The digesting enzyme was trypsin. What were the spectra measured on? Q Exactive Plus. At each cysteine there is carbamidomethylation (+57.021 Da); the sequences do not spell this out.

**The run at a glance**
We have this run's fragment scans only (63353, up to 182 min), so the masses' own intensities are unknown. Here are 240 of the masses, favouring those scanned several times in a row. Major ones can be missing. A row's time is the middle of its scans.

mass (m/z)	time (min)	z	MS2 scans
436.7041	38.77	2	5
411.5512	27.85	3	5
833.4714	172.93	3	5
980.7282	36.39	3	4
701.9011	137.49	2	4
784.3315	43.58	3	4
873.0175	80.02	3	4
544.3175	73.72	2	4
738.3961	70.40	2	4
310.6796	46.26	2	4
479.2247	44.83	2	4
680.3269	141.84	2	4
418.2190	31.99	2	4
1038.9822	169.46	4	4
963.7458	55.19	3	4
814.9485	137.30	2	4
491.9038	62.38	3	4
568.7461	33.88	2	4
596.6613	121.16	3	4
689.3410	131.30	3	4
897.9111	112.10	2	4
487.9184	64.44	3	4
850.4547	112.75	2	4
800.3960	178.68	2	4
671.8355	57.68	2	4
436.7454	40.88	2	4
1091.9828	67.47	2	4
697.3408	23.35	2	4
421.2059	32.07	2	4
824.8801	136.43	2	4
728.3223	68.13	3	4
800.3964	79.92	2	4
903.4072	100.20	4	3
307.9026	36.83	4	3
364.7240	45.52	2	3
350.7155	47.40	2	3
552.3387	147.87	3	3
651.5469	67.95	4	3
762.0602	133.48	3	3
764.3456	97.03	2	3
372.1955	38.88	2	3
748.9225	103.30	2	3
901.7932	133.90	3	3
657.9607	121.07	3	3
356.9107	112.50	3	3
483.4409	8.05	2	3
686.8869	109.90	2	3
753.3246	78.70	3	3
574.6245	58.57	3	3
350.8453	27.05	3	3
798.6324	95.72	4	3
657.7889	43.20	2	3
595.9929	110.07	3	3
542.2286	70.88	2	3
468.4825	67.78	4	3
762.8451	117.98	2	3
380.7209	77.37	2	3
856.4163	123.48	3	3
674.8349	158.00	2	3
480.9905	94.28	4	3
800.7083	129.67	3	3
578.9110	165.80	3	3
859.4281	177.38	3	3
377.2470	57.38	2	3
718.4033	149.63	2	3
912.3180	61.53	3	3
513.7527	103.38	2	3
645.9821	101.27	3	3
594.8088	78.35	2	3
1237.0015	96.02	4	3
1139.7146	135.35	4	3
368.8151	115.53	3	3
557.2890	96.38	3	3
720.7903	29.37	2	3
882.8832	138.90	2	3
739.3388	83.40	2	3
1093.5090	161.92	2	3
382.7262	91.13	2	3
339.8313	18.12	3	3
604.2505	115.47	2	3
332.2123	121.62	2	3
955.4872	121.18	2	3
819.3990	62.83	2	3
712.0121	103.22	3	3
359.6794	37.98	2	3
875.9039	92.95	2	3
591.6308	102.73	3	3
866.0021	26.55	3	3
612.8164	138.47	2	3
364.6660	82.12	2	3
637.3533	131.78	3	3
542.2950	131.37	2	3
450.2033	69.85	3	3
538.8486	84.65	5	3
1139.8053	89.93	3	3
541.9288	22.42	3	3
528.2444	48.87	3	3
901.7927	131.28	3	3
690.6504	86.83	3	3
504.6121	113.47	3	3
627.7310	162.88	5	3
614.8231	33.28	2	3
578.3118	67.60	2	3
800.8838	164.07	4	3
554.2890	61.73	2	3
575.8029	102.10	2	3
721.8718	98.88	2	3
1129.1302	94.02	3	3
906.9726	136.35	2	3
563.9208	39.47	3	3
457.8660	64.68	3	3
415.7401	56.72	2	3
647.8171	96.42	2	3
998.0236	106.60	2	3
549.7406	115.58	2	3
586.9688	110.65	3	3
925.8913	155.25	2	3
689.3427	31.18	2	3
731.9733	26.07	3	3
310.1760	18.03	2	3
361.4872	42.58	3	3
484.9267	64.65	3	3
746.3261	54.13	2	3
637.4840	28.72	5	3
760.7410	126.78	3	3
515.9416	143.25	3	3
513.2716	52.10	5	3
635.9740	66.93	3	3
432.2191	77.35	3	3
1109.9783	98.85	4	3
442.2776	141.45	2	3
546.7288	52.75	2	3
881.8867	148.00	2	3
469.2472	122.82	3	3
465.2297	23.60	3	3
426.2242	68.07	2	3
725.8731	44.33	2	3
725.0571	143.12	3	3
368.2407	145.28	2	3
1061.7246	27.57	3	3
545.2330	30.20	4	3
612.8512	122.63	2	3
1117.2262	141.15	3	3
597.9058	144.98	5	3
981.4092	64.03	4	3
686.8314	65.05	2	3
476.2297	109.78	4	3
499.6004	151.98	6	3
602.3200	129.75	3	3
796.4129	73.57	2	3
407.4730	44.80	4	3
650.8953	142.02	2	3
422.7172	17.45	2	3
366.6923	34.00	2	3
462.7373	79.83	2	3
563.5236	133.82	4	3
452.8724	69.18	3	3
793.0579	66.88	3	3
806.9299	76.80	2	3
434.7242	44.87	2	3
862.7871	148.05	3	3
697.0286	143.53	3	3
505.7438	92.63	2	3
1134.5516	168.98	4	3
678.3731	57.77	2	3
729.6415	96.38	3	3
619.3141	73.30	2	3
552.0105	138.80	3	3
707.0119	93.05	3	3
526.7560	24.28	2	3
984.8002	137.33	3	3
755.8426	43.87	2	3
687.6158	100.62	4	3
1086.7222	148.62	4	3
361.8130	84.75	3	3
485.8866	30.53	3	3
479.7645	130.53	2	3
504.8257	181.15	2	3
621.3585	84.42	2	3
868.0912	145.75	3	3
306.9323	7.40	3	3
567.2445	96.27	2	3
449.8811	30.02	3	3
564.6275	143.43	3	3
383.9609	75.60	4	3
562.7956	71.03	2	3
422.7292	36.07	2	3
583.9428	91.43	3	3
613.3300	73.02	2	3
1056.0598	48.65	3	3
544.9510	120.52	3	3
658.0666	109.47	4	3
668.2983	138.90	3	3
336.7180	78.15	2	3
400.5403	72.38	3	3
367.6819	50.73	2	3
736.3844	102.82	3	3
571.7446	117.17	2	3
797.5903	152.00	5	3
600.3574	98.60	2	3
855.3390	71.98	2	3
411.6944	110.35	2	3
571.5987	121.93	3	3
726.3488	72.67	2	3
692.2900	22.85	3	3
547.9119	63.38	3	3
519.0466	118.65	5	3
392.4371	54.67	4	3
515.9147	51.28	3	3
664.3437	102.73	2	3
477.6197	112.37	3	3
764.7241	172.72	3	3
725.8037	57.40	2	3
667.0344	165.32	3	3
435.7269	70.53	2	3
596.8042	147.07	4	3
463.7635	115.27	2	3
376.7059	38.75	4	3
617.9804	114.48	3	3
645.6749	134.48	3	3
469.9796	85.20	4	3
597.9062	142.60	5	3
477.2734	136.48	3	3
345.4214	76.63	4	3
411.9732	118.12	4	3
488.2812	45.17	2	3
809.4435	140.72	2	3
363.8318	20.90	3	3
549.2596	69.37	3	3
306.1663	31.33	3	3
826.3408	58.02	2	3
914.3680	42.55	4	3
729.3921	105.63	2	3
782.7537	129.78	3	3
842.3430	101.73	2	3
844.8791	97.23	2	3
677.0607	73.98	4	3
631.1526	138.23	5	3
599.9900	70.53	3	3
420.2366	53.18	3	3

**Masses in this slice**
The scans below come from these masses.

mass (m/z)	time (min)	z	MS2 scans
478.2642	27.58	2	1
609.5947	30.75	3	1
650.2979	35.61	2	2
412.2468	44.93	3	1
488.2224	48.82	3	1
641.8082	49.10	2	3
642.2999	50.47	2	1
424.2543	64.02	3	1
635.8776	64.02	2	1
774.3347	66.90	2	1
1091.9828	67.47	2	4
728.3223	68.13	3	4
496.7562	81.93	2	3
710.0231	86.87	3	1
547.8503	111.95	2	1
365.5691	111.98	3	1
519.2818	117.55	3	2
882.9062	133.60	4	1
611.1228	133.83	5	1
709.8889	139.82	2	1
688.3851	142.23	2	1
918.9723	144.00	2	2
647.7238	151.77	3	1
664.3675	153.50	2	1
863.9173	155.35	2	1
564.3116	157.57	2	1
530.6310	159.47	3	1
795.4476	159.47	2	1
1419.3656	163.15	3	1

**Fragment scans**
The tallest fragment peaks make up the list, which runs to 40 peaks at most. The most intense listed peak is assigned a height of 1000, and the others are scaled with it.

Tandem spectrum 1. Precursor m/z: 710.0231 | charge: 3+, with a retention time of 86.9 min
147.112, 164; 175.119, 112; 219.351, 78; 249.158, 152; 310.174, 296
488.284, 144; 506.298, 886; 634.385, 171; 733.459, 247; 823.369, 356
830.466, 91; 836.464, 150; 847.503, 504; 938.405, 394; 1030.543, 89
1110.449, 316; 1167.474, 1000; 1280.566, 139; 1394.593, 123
Matched peaks: no assignments
Likeliest peptide: no reliable match

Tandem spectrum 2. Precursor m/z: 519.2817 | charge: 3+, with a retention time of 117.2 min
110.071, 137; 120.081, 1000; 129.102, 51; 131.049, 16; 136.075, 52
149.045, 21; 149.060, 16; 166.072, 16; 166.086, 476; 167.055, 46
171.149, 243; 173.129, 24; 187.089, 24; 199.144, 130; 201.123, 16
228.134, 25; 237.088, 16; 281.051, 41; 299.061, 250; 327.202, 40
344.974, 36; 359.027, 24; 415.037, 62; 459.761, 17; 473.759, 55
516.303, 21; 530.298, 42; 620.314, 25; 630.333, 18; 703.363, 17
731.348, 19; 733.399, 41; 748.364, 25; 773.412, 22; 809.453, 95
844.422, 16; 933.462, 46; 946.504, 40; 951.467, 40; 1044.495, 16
Matched peaks: 166.086 -> y1, 199.144 -> b2, 327.202 -> b3, 809.453 -> b8, 946.504 -> b9, 473.759 -> b9(2+), 530.298 -> b10(2+), 630.333 -> b12-H2O(2+), 171.149 -> a2, 173.129 -> int. SL-CO, 201.123 -> int. SL, 228.134 -> int. VQ, 110.071 -> immonium H, 120.081 -> immonium F
Likeliest peptide: VVQGKEPAHLMSLF
Probability correct: 0.75
Could also be: other (0.25)

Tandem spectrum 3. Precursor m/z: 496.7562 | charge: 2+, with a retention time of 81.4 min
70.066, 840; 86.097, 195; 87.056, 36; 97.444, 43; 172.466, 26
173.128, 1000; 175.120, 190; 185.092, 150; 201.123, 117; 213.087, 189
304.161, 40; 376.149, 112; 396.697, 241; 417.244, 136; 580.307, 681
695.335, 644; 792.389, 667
Matched peaks: 175.120 -> y1, 304.161 -> y2, 417.244 -> y3, 580.307 -> y4, 695.335 -> y5, 792.389 -> y6, 396.697 -> y6(2+), 201.123 -> b2, 173.128 -> a2, 185.092 -> int. PD-CO, 213.087 -> int. PD, 376.149 -> int. PDY, 70.066 -> immonium P, 86.097 -> immonium L/I
Likeliest peptide: SLPDYLER
Probability correct: 0.99
Could also be: none found

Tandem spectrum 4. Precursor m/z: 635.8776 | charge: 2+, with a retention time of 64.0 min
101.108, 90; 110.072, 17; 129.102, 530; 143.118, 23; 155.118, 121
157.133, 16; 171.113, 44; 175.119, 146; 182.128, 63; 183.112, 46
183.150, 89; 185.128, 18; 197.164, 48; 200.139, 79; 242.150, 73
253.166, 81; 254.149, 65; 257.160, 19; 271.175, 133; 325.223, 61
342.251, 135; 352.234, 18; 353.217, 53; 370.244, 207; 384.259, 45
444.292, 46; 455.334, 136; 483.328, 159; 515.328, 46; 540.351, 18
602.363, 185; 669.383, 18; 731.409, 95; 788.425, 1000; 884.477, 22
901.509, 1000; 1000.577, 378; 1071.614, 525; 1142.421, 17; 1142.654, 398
Matched peaks: 175.119 -> y1, 444.292 -> y4, 515.328 -> y5, 602.363 -> y6, 731.409 -> y7, 788.425 -> y8, 901.509 -> y9, 1000.577 -> y10, 1071.614 -> y11, 1142.654 -> y12, 200.139 -> b2, 271.175 -> b3, 370.244 -> b4, 483.328 -> b5, 540.351 -> b6, 884.477 -> b10, 257.160 -> y2-NH3, 182.128 -> b2-H2O, 183.112 -> b2-NH3, 253.166 -> b3-H2O, 254.149 -> b3-NH3, 352.234 -> b4-H2O, 353.217 -> b4-NH3, 101.108 -> a1, 342.251 -> a4, 455.334 -> a5, 143.118 -> int. AV-CO, 171.113 -> int. AV, 242.150 -> int. AAV
Likeliest peptide: KAAVLGESAGLVR
Probability correct: 0.99
Could also be: none found

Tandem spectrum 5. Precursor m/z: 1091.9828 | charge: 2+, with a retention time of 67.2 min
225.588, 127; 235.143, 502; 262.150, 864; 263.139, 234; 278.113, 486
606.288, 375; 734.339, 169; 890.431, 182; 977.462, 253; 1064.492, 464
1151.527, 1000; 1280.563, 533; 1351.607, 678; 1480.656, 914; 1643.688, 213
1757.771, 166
Matched peaks: 262.150 -> y2, 606.288 -> y6, 734.339 -> y7, 890.431 -> y9, 977.462 -> y10, 1064.492 -> y11, 1151.527 -> y12, 1280.563 -> y13, 1351.607 -> y14, 1480.656 -> y15, 1643.688 -> y16, 1757.771 -> y17, 263.139 -> b2, 235.143 -> a2, 278.113 -> int. YN
Likeliest peptide: YVYNYEAESSSGVQGTADSR
Probability correct: 0.99
Could also be: none found

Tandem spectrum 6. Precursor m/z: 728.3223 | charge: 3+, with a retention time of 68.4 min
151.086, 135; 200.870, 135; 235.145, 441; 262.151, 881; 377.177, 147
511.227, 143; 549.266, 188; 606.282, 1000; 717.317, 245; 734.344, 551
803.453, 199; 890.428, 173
The same neutral mass as scan 5, in a different charge state. Recurring here: that scan's y2, y6, y7 and y9.
Matched peaks: 262.151 -> y2, 377.177 -> y3, 549.266 -> y5, 606.282 -> y6, 734.344 -> y7, 890.428 -> y9, 717.317 -> y7-NH3, 235.145 -> a2
Likeliest peptide: YVYNYEAESSSGVQGTADSR
Probability correct: 0.90
Could also be: none found

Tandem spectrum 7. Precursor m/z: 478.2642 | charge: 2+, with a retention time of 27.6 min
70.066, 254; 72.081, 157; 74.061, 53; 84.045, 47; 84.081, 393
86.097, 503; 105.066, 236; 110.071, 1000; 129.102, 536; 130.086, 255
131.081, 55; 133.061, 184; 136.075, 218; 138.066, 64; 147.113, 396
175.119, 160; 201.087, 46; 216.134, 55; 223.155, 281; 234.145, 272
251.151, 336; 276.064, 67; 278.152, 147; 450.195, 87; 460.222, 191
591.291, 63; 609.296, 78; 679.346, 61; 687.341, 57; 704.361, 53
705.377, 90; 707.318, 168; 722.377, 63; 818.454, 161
Matched peaks: 147.113 -> y1, 234.145 -> y2, 705.377 -> y6, 818.454 -> y7, 251.151 -> b2, 609.296 -> b5, 722.377 -> b6, 129.102 -> y1-H2O, 130.086 -> y1-NH3, 216.134 -> y2-H2O, 591.291 -> b5-H2O, 704.361 -> b6-H2O, 223.155 -> a2, 74.061 -> immonium T, 84.045 -> immonium E-H2O, 84.081 -> immonium K-NH3, 86.097 -> immonium L/I, 110.071 -> immonium H
Likeliest peptide: HLEQTLSK
Probability correct: 0.99
Could also be: none found

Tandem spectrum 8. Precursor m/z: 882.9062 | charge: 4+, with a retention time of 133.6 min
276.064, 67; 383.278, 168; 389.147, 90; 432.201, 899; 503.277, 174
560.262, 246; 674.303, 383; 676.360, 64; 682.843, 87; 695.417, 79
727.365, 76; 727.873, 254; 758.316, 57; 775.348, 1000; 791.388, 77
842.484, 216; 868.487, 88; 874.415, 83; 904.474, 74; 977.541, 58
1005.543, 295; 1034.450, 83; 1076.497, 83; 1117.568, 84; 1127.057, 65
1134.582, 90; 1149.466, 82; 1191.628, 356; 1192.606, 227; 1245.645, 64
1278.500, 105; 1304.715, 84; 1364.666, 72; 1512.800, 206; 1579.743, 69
Matched peaks: 432.201 -> y3, 560.262 -> y4, 674.303 -> y5, 775.348 -> y6, 874.415 -> y7, 1034.450 -> y8, 1149.466 -> y9, 1278.500 -> y10, 383.278 -> b3, 695.417 -> b6, 842.484 -> b7, 1005.543 -> b8, 503.277 -> b8(2+), 1191.628 -> b10, 1304.715 -> b11, 1579.743 -> b13, 758.316 -> y6-NH3, 276.064 -> int. CD, 389.147 -> int. LCD
Likeliest peptide: LLRPSQFYGELCDLSDKEVEDCVTNQPCR
Probability correct: 0.99
Could also be: none found

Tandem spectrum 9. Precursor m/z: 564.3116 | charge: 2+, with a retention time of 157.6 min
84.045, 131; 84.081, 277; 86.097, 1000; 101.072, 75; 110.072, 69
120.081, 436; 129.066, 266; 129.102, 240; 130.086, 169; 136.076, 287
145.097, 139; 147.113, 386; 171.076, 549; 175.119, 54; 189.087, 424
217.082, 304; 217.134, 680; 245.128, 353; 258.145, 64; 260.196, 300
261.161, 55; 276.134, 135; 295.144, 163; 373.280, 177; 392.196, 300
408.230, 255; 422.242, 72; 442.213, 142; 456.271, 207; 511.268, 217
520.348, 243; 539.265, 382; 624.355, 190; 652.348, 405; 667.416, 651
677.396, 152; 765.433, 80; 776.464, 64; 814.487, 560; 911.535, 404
Matched peaks: 147.113 -> y1, 260.196 -> y2, 373.280 -> y3, 520.348 -> y4, 667.416 -> y5, 814.487 -> y6, 911.535 -> y7, 456.271 -> y7(2+), 217.082 -> b2, 129.102 -> y1-H2O, 130.086 -> y1-NH3, 189.087 -> a2, 217.134 -> int. PF-CO, 245.128 -> int. PF, 261.161 -> int. FL, 295.144 -> int. FF, 392.196 -> int. PFF, 408.230 -> int. FFL, 442.213 -> int. FFF, 539.265 -> int. PFFF, 652.348 -> int. PFFFL, 765.433 -> int. PFFFLI, 84.081 -> immonium K-NH3, 86.097 -> immonium L/I, 120.081 -> immonium F
Likeliest peptide: TDPFFFLIK
Probability correct: 0.99
Could also be: none found

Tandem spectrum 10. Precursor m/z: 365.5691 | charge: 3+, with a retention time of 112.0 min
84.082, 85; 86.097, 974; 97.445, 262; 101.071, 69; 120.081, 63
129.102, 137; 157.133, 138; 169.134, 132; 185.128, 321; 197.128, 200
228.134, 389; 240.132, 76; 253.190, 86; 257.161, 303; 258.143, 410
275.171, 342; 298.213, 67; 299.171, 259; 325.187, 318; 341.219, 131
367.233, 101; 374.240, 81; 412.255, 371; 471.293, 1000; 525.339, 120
Matched peaks: 275.171 -> y2, 374.240 -> y3, 471.293 -> y4, 185.128 -> b2, 298.213 -> b3, 412.255 -> b4, 525.339 -> b5, 129.102 -> y1-H2O, 257.161 -> y2-H2O, 258.143 -> y2-NH3, 157.133 -> a2, 169.134 -> int. VP-CO, 197.128 -> int. VP, 228.134 -> int. LN, 325.187 -> int. PVQ, 341.219 -> int. LLN, 84.082 -> immonium K-NH3, 86.097 -> immonium L/I, 101.071 -> immonium Q
Likeliest peptide: ALLNLVPVQK
Probability correct: 0.99
Could also be: none found

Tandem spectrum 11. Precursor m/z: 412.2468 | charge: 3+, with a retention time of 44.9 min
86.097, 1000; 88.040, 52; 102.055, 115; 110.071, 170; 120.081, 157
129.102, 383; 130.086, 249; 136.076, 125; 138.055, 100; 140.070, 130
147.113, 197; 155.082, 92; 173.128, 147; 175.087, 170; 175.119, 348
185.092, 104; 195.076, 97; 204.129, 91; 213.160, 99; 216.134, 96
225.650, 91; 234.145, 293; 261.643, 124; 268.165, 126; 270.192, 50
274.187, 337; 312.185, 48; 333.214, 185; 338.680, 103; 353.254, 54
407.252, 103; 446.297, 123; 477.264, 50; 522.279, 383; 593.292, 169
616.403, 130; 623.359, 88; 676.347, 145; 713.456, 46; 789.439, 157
Matched peaks: 147.113 -> y1, 234.145 -> y2, 333.214 -> y3, 446.297 -> y4, 616.403 -> y6, 713.456 -> y7, 270.192 -> b2, 407.252 -> b3, 204.129 -> b3(2+), 522.279 -> b4, 261.643 -> b4(2+), 676.347 -> b6, 338.680 -> b6(2+), 789.439 -> b7, 129.102 -> y1-H2O, 130.086 -> y1-NH3, 216.134 -> y2-H2O, 155.082 -> int. PG, 213.160 -> int. IV, 268.165 -> int. PGL, 86.097 -> immonium L/I, 88.040 -> immonium D, 110.071 -> immonium H
Likeliest peptide: LRHDPGLIVSK
Probability correct: 0.99
Could also be: none found

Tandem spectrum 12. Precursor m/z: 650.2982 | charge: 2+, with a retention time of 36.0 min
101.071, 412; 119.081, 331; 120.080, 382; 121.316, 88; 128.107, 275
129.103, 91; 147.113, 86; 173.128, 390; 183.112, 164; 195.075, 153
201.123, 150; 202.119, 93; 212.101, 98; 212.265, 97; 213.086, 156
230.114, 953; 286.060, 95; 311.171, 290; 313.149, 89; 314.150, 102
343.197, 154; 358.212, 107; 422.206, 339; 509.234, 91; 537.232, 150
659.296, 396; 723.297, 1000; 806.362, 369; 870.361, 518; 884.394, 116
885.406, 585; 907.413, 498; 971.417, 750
Matched peaks: 147.113 -> y1, 422.206 -> y3, 537.232 -> y4, 723.297 -> y6, 870.361 -> y7, 971.417 -> y8, 201.123 -> b2, 129.103 -> y1-H2O, 659.296 -> y6-CH4SO, 806.362 -> y7-CH4SO, 907.413 -> y8-CH4SO, 183.112 -> b2-H2O, 311.171 -> b3-H2O, 173.128 -> a2, 202.119 -> int. TQ-CO, 212.101 -> int. TQ-H2O, 230.114 -> int. TQ, 101.071 -> immonium Q, 120.080 -> immonium F
Likeliest peptide: VTQTFGEN[+0.9840]M[+15.9949]QK
Probability correct: 0.95
Could also be: none found

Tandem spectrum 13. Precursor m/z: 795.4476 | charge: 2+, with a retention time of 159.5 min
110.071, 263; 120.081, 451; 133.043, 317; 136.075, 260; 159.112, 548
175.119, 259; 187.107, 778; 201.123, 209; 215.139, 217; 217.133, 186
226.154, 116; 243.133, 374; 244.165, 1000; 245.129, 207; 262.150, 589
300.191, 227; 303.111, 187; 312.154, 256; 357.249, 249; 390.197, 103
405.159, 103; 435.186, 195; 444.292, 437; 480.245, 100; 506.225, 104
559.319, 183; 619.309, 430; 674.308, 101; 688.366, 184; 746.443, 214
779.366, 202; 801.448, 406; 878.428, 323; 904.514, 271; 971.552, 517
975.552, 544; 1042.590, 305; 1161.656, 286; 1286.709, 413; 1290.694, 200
Matched peaks: 244.165 -> y2, 357.249 -> y3, 746.443 -> y6, 904.514 -> y8, 975.552 -> y9, 1161.656 -> y11, 1290.694 -> y12, 187.107 -> b2, 300.191 -> b3, 226.154 -> y2-H2O, 159.112 -> a2, 435.186 -> int. SAFE, 120.081 -> immonium F
Likeliest peptide: SVIESVASAFEIIPK
Probability correct: 0.90
Could also be: none found

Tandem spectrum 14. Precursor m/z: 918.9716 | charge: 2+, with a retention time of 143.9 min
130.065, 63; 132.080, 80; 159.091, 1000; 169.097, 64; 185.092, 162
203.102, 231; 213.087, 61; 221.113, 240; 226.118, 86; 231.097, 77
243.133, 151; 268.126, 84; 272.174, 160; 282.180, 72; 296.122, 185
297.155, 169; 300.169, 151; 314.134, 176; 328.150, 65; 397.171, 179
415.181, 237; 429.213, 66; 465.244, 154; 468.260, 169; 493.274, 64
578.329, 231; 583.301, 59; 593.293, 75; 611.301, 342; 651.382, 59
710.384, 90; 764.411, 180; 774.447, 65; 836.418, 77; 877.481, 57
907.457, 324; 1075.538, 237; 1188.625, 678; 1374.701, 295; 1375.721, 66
Matched peaks: 221.113 -> y2, 185.092 -> b2, 415.181 -> b4, 611.301 -> b6, 836.418 -> b8, 907.457 -> b9, 1075.538 -> b11, 1188.625 -> b12, 1374.701 -> b13, 203.102 -> y2-H2O, 268.126 -> b3-H2O, 397.171 -> b4-H2O, 593.293 -> b6-H2O, 169.097 -> int. AP, 213.087 -> int. TE-H2O, 226.118 -> int. PQ, 231.097 -> int. TE, 243.133 -> int. IE, 272.174 -> int. LW-CO, 282.180 -> int. PAL, 297.155 -> int. PQA, 300.169 -> int. LW, 328.150 -> int. PTE, 429.213 -> int. WIE, 465.244 -> int. PQAPA, 468.260 -> int. PALW, 493.274 -> int. PVPQA, 578.329 -> int. PQAPAL, 710.384 -> int. PALWIE, 159.091 -> immonium W
Likeliest peptide: SPTEPVPQAPALWIETT
Probability correct: 0.98
Could also be: none found

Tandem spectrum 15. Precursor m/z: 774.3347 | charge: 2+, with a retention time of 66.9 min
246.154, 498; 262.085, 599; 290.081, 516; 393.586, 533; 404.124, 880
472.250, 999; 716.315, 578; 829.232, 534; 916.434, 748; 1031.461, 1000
Matched peaks: 246.154 -> y2, 472.250 -> y4, 716.315 -> y6, 916.434 -> y8, 1031.461 -> y9, 290.081 -> b2, 404.124 -> b3, 262.085 -> a2
Likeliest peptide: CENLDSLDEPEAR
Probability correct: 0.99
Could also be: none found

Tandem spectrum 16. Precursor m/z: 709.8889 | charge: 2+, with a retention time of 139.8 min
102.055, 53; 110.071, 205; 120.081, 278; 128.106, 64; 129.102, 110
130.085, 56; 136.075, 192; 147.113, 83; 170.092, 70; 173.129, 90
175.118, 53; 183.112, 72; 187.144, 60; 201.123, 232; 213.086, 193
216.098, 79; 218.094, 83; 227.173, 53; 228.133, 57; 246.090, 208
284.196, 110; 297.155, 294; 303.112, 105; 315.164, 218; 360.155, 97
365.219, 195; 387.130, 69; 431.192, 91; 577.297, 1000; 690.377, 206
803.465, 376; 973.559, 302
Matched peaks: 147.113 -> y1, 365.219 -> y3, 577.297 -> y5, 690.377 -> y6, 803.465 -> y7, 973.559 -> y9, 201.123 -> b2, 315.164 -> b3, 129.102 -> y1-H2O, 130.085 -> y1-NH3, 183.112 -> b2-H2O, 297.155 -> b3-H2O, 173.129 -> a2, 213.086 -> int. PD, 216.098 -> int. TN, 218.094 -> int. NM-CO, 227.173 -> int. II, 246.090 -> int. NM, 284.196 -> int. GII, 303.112 -> int. NMG, 360.155 -> int. PDF, 431.192 -> int. PDFA, 120.081 -> immonium F
Likeliest peptide: VTNMGIIIPDFAK
Probability correct: 0.99
Could also be: none found

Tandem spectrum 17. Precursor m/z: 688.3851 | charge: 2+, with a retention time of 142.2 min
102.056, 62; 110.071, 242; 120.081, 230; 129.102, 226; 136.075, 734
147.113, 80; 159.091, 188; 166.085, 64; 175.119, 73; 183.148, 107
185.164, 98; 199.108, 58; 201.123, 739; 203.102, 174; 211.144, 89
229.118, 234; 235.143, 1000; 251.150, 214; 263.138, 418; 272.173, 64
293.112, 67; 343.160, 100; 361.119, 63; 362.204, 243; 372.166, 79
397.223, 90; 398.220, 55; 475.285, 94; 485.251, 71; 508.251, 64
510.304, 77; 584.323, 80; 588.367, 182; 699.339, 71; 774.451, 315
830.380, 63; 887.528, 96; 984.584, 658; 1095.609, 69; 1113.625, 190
Matched peaks: 147.113 -> y1, 362.204 -> y4, 475.285 -> y5, 588.367 -> y6, 774.451 -> y7, 887.528 -> y8, 984.584 -> y9, 1113.625 -> y10, 263.138 -> b2, 129.102 -> y1-H2O, 201.123 -> y2-NH3, 1095.609 -> y10-H2O, 235.143 -> a2, 183.148 -> int. PL-CO, 211.144 -> int. PL, 293.112 -> int. YE, 397.223 -> int. PLW, 510.304 -> int. PLWL, 102.056 -> immonium E, 136.075 -> immonium Y, 159.091 -> immonium W
Likeliest peptide: VYEPLWLIGSAK
Probability correct: 0.99
Could also be: none found

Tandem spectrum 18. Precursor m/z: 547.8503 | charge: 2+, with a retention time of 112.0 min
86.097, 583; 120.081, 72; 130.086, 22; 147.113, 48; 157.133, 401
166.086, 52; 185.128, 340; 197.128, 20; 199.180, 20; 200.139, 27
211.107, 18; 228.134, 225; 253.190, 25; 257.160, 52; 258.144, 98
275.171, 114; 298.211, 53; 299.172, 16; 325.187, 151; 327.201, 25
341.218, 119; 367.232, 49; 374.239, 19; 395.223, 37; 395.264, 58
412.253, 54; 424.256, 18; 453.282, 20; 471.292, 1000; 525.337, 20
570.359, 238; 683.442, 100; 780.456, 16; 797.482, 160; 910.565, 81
The same neutral mass as scan 10, at another charge and at about the same time. Shared peaks include that scan's b2, b3, b4, b5, y2, y3 and y4.
Matched peaks: 147.113 -> y1, 275.171 -> y2, 374.239 -> y3, 471.292 -> y4, 570.359 -> y5, 683.442 -> y6, 797.482 -> y7, 910.565 -> y8, 185.128 -> b2, 298.211 -> b3, 412.253 -> b4, 525.337 -> b5, 130.086 -> y1-NH3, 257.160 -> y2-H2O, 258.144 -> y2-NH3, 453.282 -> y4-H2O, 780.456 -> y7-NH3, 395.223 -> b4-NH3, 157.133 -> a2, 197.128 -> int. VP, 200.139 -> int. LN-CO, 228.134 -> int. LN, 325.187 -> int. PVQ, 327.201 -> int. NLV, 341.218 -> int. LLN, 424.256 -> int. NLVP, 86.097 -> immonium L/I
Likeliest peptide: ALLNLVPVQK
Probability correct: 0.99
Could also be: none found

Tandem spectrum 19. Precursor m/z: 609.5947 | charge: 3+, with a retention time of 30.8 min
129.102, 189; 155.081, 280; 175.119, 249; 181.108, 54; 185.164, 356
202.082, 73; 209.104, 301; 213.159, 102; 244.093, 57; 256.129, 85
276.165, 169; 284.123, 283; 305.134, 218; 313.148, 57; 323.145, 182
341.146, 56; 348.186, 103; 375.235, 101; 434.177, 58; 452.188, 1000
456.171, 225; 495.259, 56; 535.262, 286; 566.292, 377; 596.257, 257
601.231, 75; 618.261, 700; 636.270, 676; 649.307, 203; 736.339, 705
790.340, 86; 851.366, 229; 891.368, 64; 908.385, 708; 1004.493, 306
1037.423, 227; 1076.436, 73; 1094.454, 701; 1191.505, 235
Matched peaks: 175.119 -> y1, 276.165 -> y2, 375.235 -> y3, 535.262 -> y4, 649.307 -> y5, 736.339 -> y6, 851.366 -> y7, 908.385 -> y8, 1037.423 -> y9, 1094.454 -> y10, 1191.505 -> y11, 596.257 -> y11(2+), 209.104 -> b2, 323.145 -> b3, 452.188 -> b4, 636.270 -> b6, 790.340 -> b8, 891.368 -> y8-NH3, 1076.436 -> y10-H2O, 305.134 -> b3-H2O, 434.177 -> b4-H2O, 618.261 -> b6-H2O, 181.108 -> a2, 155.081 -> int. PG, 202.082 -> int. SN, 244.093 -> int. NE, 284.123 -> int. PGE, 341.146 -> int. NEP, 456.171 -> int. PGEGD
Likeliest peptide: HANEPSPGEGDSNCVTR
Probability correct: 0.99
Could also be: none found

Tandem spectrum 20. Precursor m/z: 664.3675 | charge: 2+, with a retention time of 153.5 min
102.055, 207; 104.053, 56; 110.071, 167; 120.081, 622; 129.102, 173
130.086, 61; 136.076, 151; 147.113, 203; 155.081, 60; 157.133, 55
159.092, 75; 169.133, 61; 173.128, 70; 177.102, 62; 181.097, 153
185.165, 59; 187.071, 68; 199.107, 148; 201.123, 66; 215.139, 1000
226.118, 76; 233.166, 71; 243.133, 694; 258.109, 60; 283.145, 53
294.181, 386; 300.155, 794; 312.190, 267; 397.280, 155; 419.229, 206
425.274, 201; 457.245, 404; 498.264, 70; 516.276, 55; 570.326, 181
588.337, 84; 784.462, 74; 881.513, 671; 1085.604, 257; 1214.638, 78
Matched peaks: 147.113 -> y1, 294.181 -> y2, 457.245 -> y3, 570.326 -> y4, 784.462 -> y6, 881.513 -> y7, 1085.604 -> y9, 1214.638 -> y10, 243.133 -> b2, 300.155 -> b3, 129.102 -> y1-H2O, 130.086 -> y1-NH3, 215.139 -> a2, 181.097 -> int. PT-H2O, 187.071 -> int. EG, 199.107 -> int. PT, 312.190 -> int. PTL, 425.274 -> int. PTLI, 588.337 -> int. PTLIY, 102.055 -> immonium E, 120.081 -> immonium F, 136.076 -> immonium Y
Likeliest peptide: IEGFPTLIYFK
Probability correct: 0.99
Could also be: none found

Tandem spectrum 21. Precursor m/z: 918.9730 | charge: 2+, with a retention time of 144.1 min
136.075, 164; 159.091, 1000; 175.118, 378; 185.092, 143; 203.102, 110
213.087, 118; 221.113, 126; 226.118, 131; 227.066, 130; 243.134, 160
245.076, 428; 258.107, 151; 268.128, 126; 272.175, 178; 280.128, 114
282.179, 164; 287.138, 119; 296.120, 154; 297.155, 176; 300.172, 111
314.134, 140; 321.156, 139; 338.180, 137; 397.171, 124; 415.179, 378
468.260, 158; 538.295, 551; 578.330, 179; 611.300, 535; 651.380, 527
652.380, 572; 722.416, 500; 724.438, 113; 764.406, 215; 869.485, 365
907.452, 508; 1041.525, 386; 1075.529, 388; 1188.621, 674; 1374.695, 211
The same precursor as scan 14 and at about the same time. Shared peaks include that scan's b2, b4, b6, b9, b11, b12, b13 and y2.
Matched peaks: 221.113 -> y2, 185.092 -> b2, 415.179 -> b4, 611.300 -> b6, 907.452 -> b9, 1075.529 -> b11, 1188.621 -> b12, 1374.695 -> b13, 203.102 -> y2-H2O, 268.128 -> b3-H2O, 397.171 -> b4-H2O, 282.179 -> int. PAL, 297.155 -> int. PQA, 468.260 -> int. PALW, 578.330 -> int. PQAPAL, 159.091 -> immonium W
Likeliest peptide: SPTEPVPQAPALWIETT
Probability correct: 0.98
Could also be: none found

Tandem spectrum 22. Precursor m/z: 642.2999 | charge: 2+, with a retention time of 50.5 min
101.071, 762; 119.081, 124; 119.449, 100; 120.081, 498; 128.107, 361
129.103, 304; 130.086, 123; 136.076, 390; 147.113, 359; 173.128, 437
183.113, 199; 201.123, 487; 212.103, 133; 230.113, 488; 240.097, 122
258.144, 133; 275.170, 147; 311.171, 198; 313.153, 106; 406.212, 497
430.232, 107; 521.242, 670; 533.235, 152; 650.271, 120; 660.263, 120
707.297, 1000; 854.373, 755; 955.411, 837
Relative to scan 12, this peptide measures about 16.00 Da lighter. The peaks in common include that scan's b2 and y1. Shifted by that mass: that scan's y3 to 406.212, y4 to 521.242, y6 to 707.297, y7 to 854.373, y8 to 955.411.
Matched peaks: 147.113 -> y1, 275.170 -> y2, 406.212 -> y3, 521.242 -> y4, 650.271 -> y5, 707.297 -> y6, 854.373 -> y7, 955.411 -> y8, 201.123 -> b2, 430.232 -> b4, 129.103 -> y1-H2O, 130.086 -> y1-NH3, 258.144 -> y2-NH3, 533.235 -> y9-H2O(2+), 183.113 -> b2-H2O, 311.171 -> b3-H2O, 173.128 -> a2, 212.103 -> int. TQ-H2O, 230.113 -> int. TQ, 101.071 -> immonium Q, 120.081 -> immonium F
Likeliest peptide: VTQTFGEN[+0.9840]MQK
Probability correct: 0.98
Could also be: none found

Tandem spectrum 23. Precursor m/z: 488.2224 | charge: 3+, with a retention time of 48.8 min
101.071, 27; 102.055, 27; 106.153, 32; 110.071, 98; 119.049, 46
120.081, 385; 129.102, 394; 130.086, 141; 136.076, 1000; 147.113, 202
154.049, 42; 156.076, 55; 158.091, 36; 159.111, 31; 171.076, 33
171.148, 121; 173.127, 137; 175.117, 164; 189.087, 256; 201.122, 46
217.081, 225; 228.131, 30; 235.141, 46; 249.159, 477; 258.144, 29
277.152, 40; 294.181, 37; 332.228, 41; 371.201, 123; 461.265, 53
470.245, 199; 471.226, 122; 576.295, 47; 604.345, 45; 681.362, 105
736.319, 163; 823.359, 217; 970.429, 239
Matched peaks: 147.113 -> y1, 332.228 -> y3, 461.265 -> y4, 576.295 -> y5, 736.319 -> y6, 823.359 -> y7, 970.429 -> y8, 277.152 -> b2, 129.102 -> y1-H2O, 130.086 -> y1-NH3, 249.159 -> a2, 173.127 -> int. IS-CO, 189.087 -> int. SE-CO, 201.122 -> int. IS, 217.081 -> int. SE, 102.055 -> immonium E, 120.081 -> immonium F, 136.076 -> immonium Y
Likeliest peptide: YISEFSCDEGKK
Probability correct: 0.99
Could also be: none found

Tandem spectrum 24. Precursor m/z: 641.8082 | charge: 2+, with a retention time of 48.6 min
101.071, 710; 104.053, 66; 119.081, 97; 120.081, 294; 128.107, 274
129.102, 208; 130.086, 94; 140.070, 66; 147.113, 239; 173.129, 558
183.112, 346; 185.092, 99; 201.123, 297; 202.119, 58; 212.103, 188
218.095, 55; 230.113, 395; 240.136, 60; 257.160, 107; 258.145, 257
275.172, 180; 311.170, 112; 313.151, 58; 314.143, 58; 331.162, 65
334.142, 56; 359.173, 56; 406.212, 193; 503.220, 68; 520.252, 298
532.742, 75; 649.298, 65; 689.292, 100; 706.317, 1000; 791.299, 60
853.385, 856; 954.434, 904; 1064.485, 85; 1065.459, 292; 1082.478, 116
Relative to scan 22, the neutral mass is about 0.98 Da lighter. The peaks in common include that scan's b2, y1, y2 and y3. Shifted by that mass: that scan's y4 to 520.252, y5 to 649.298, y6 to 706.317, y7 to 853.385, y8 to 954.434.
Matched peaks: 147.113 -> y1, 275.172 -> y2, 406.212 -> y3, 520.252 -> y4, 649.298 -> y5, 706.317 -> y6, 853.385 -> y7, 954.434 -> y8, 201.123 -> b2, 129.102 -> y1-H2O, 130.086 -> y1-NH3, 257.160 -> y2-H2O, 258.145 -> y2-NH3, 689.292 -> y6-NH3, 1064.485 -> y9-H2O, 1065.459 -> y9-NH3, 532.742 -> y9-H2O(2+), 183.112 -> b2-H2O, 311.170 -> b3-H2O, 173.129 -> a2, 202.119 -> int. TQ-CO, 212.103 -> int. TQ-H2O, 230.113 -> int. TQ, 313.151 -> int. TQT-H2O, 331.162 -> int. TQT, 334.142 -> int. FGE, 101.071 -> immonium Q, 104.053 -> immonium M, 120.081 -> immonium F
Likeliest peptide: VTQTFGENMQK
Probability correct: 0.99
Could also be: none found

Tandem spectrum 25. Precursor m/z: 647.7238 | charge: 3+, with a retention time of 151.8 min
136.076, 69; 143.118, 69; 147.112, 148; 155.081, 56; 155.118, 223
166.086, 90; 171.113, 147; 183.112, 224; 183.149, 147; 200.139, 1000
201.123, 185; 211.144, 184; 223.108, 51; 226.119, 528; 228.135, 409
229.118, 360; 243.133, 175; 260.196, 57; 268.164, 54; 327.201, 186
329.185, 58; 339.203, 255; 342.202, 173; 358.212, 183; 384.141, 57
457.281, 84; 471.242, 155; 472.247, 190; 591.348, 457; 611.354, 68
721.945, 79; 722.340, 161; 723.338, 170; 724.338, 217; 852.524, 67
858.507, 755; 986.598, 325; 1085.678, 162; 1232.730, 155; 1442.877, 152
Matched peaks: 147.112 -> y1, 260.196 -> y2, 591.348 -> y5, 858.507 -> y8, 986.598 -> y9, 1085.678 -> y10, 1232.730 -> y11, 1442.877 -> y13, 721.945 -> y13(2+), 228.135 -> b2, 327.201 -> b3, 200.139 -> a2, 143.118 -> int. VA-CO, 155.081 -> int. PG, 171.113 -> int. VA, 183.112 -> int. SI-H2O, 183.149 -> int. PL-CO, 201.123 -> int. SI, 211.144 -> int. PL, 268.164 -> int. PGI, 358.212 -> int. PLF, 457.281 -> int. PLFV
Likeliest peptide: NLVATPLFVKPGIPFSIK
Probability correct: 0.99
Could also be: none found

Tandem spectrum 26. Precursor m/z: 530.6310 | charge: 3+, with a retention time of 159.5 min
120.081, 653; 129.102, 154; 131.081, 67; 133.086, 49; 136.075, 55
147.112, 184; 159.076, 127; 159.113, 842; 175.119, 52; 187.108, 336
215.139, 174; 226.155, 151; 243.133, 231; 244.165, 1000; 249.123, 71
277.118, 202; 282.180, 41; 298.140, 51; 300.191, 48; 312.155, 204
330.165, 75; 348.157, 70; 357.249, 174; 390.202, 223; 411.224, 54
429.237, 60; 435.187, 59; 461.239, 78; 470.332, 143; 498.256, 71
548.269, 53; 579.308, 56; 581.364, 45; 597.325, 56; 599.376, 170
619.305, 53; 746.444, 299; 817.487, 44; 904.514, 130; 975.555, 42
Same neutral mass as scan 13, in a different charge state and at about the same time. Shared peaks include that scan's b2, b3, y2, y3, y6, y8 and y9.
Matched peaks: 147.112 -> y1, 244.165 -> y2, 357.249 -> y3, 470.332 -> y4, 599.376 -> y5, 746.444 -> y6, 817.487 -> y7, 904.514 -> y8, 975.555 -> y9, 187.108 -> b2, 300.191 -> b3, 429.237 -> b4, 129.102 -> y1-H2O, 226.155 -> y2-H2O, 581.364 -> y5-H2O, 282.180 -> b3-H2O, 411.224 -> b4-H2O, 498.256 -> b5-H2O, 597.325 -> b6-H2O, 159.113 -> a2, 131.081 -> int. AS-CO, 159.076 -> int. AS, 215.139 -> int. IE-CO, 243.133 -> int. IE, 249.123 -> int. FE-CO, 277.118 -> int. FE, 312.155 -> int. IES-H2O, 330.165 -> int. IES, 348.157 -> int. AFE, 390.202 -> int. FEI, 435.187 -> int. SAFE, 461.239 -> int. AFEI, 120.081 -> immonium F
Likeliest peptide: SVIESVASAFEIIPK
Probability correct: 0.99
Could also be: none found

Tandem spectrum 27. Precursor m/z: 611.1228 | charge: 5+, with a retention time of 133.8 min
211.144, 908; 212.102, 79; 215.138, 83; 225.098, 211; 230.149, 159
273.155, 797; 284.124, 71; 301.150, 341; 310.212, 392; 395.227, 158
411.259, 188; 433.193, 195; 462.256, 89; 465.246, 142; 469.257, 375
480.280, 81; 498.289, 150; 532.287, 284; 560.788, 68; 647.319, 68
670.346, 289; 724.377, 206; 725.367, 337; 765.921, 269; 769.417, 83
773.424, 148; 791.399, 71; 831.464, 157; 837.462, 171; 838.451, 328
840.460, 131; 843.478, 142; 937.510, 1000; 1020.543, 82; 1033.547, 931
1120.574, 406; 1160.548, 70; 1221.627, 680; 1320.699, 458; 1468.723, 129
Matched peaks: no assignments
Likeliest peptide: no reliable match
Part of the spectrum fits: LLSHCLLVTLASHHPADFTPAVHASLDK, charge 5, m/z 610.92; its peaks: 462.256 -> y4, 724.377 -> b6, 769.417 -> y7, 837.462 -> b7, 840.460 -> y8, 937.510 -> y9

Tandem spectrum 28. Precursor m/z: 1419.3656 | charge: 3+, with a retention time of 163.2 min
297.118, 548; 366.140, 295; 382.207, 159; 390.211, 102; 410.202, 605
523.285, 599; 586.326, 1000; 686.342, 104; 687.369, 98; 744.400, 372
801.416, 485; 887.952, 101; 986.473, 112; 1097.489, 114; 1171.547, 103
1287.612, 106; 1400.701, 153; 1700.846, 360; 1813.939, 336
Matched peaks: 390.211 -> y3, 586.326 -> y5, 687.369 -> y6, 744.400 -> y7, 801.416 -> y8, 1287.612 -> y12, 1400.701 -> y13, 1700.846 -> y16, 1813.939 -> y17, 297.118 -> b3, 410.202 -> b4, 523.285 -> b5, 686.342 -> b6, 986.473 -> b8, 1171.547 -> b10, 1097.489 -> b9-NH3, 382.207 -> a4
Likeliest peptide: [-17.0265]-QGQIIYNWQGAQSTQDEVAASAILTAQLDEELGGTPVQSR
Probability correct: 0.90
Could also be: none found

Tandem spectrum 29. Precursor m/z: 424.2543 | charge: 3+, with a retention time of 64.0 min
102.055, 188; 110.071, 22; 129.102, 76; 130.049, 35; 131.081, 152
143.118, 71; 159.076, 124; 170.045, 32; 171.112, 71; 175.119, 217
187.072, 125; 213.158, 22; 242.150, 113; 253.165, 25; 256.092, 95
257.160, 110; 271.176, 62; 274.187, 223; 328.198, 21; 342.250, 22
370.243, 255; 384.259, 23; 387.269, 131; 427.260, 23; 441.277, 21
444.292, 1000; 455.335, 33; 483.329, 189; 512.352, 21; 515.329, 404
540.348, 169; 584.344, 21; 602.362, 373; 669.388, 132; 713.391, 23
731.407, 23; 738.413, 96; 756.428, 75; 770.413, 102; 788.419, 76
Same neutral mass as scan 4, at another charge and at about the same time. Shared peaks include that scan's b5, b6, y1, y4, y5, y6, y7 and y8.
Matched peaks: 175.119 -> y1, 274.187 -> y2, 387.269 -> y3, 444.292 -> y4, 515.329 -> y5, 602.362 -> y6, 731.407 -> y7, 788.419 -> y8, 271.176 -> b3, 370.243 -> b4, 483.329 -> b5, 540.348 -> b6, 669.388 -> b7, 756.428 -> b8, 257.160 -> y2-NH3, 427.260 -> y4-NH3, 584.344 -> y6-H2O, 713.391 -> y7-H2O, 770.413 -> y8-H2O, 253.165 -> b3-H2O, 738.413 -> b8-H2O, 342.250 -> a4, 455.335 -> a5, 512.352 -> a6, 131.081 -> int. SA-CO, 143.118 -> int. AV-CO, 159.076 -> int. SA, 171.112 -> int. AV, 187.072 -> int. GE, 213.158 -> int. VL, 242.150 -> int. AAV, 102.055 -> immonium E
Likeliest peptide: KAAVLGESAGLVR
Probability correct: 0.99
Could also be: none found

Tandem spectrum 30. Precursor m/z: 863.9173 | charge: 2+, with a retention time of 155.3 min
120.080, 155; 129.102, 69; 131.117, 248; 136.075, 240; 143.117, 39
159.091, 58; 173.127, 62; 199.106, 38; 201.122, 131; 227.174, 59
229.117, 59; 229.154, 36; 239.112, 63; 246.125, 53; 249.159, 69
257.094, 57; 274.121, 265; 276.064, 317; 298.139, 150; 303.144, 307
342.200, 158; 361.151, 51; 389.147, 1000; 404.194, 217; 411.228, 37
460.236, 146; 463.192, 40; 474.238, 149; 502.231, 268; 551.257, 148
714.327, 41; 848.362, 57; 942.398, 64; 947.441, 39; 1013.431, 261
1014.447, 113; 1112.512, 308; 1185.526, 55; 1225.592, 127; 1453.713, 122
Matched peaks: 303.144 -> y2, 404.194 -> y3, 551.257 -> y4, 714.327 -> y5, 942.398 -> y7, 1013.431 -> y8, 1112.512 -> y9, 1225.592 -> y10, 1453.713 -> y12, 274.121 -> b2, 389.147 -> b3, 502.231 -> b4, 463.192 -> y7-NH3(2+), 246.125 -> a2, 361.151 -> a3, 474.238 -> a4, 201.122 -> int. DL-CO, 227.174 -> int. LL, 229.117 -> int. DL, 239.112 -> int. TH, 276.064 -> int. CD, 342.200 -> int. DLL, 120.080 -> immonium F, 136.075 -> immonium Y
Likeliest peptide: LCDLLVANNYFTHF
Probability correct: 0.99
Could also be: none found

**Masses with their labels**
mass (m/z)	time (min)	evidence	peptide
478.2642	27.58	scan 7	HLEQTLSK
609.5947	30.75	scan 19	HANEPSPGEGDSNCVTR
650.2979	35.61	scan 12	VTQTFGEN[+0.9840]M[+15.9949]QK
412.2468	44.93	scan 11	LRHDPGLIVSK
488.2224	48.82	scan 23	YISEFSCDEGKK
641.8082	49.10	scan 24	VTQTFGENMQK
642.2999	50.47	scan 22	VTQTFGEN[+0.9840]MQK
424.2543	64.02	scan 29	KAAVLGESAGLVR
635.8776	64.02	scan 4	KAAVLGESAGLVR
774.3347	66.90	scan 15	CENLDSLDEPEAR
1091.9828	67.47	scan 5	YVYNYEAESSSGVQGTADSR
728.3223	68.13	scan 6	YVYNYEAESSSGVQGTADSR
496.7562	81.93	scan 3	SLPDYLER
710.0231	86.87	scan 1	not assigned
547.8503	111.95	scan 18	ALLNLVPVQK
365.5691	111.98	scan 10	ALLNLVPVQK
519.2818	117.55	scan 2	VVQGKEPAHLMSLF (uncertain)
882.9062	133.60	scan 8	LLRPSQFYGELCDLSDKEVEDCVTNQPCR
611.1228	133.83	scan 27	not assigned
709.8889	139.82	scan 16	VTNMGIIIPDFAK
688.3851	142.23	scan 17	VYEPLWLIGSAK
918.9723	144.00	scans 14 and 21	SPTEPVPQAPALWIETT
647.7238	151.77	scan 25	NLVATPLFVKPGIPFSIK
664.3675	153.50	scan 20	IEGFPTLIYFK
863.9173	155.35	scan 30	LCDLLVANNYFTHF
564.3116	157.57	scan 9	TDPFFFLIK
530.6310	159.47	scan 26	SVIESVASAFEIIPK
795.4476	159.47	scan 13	SVIESVASAFEIIPK
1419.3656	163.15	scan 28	[-17.0265]-QGQIIYNWQGAQSTQDEVAASAILTAQLDEELGGTPVQSR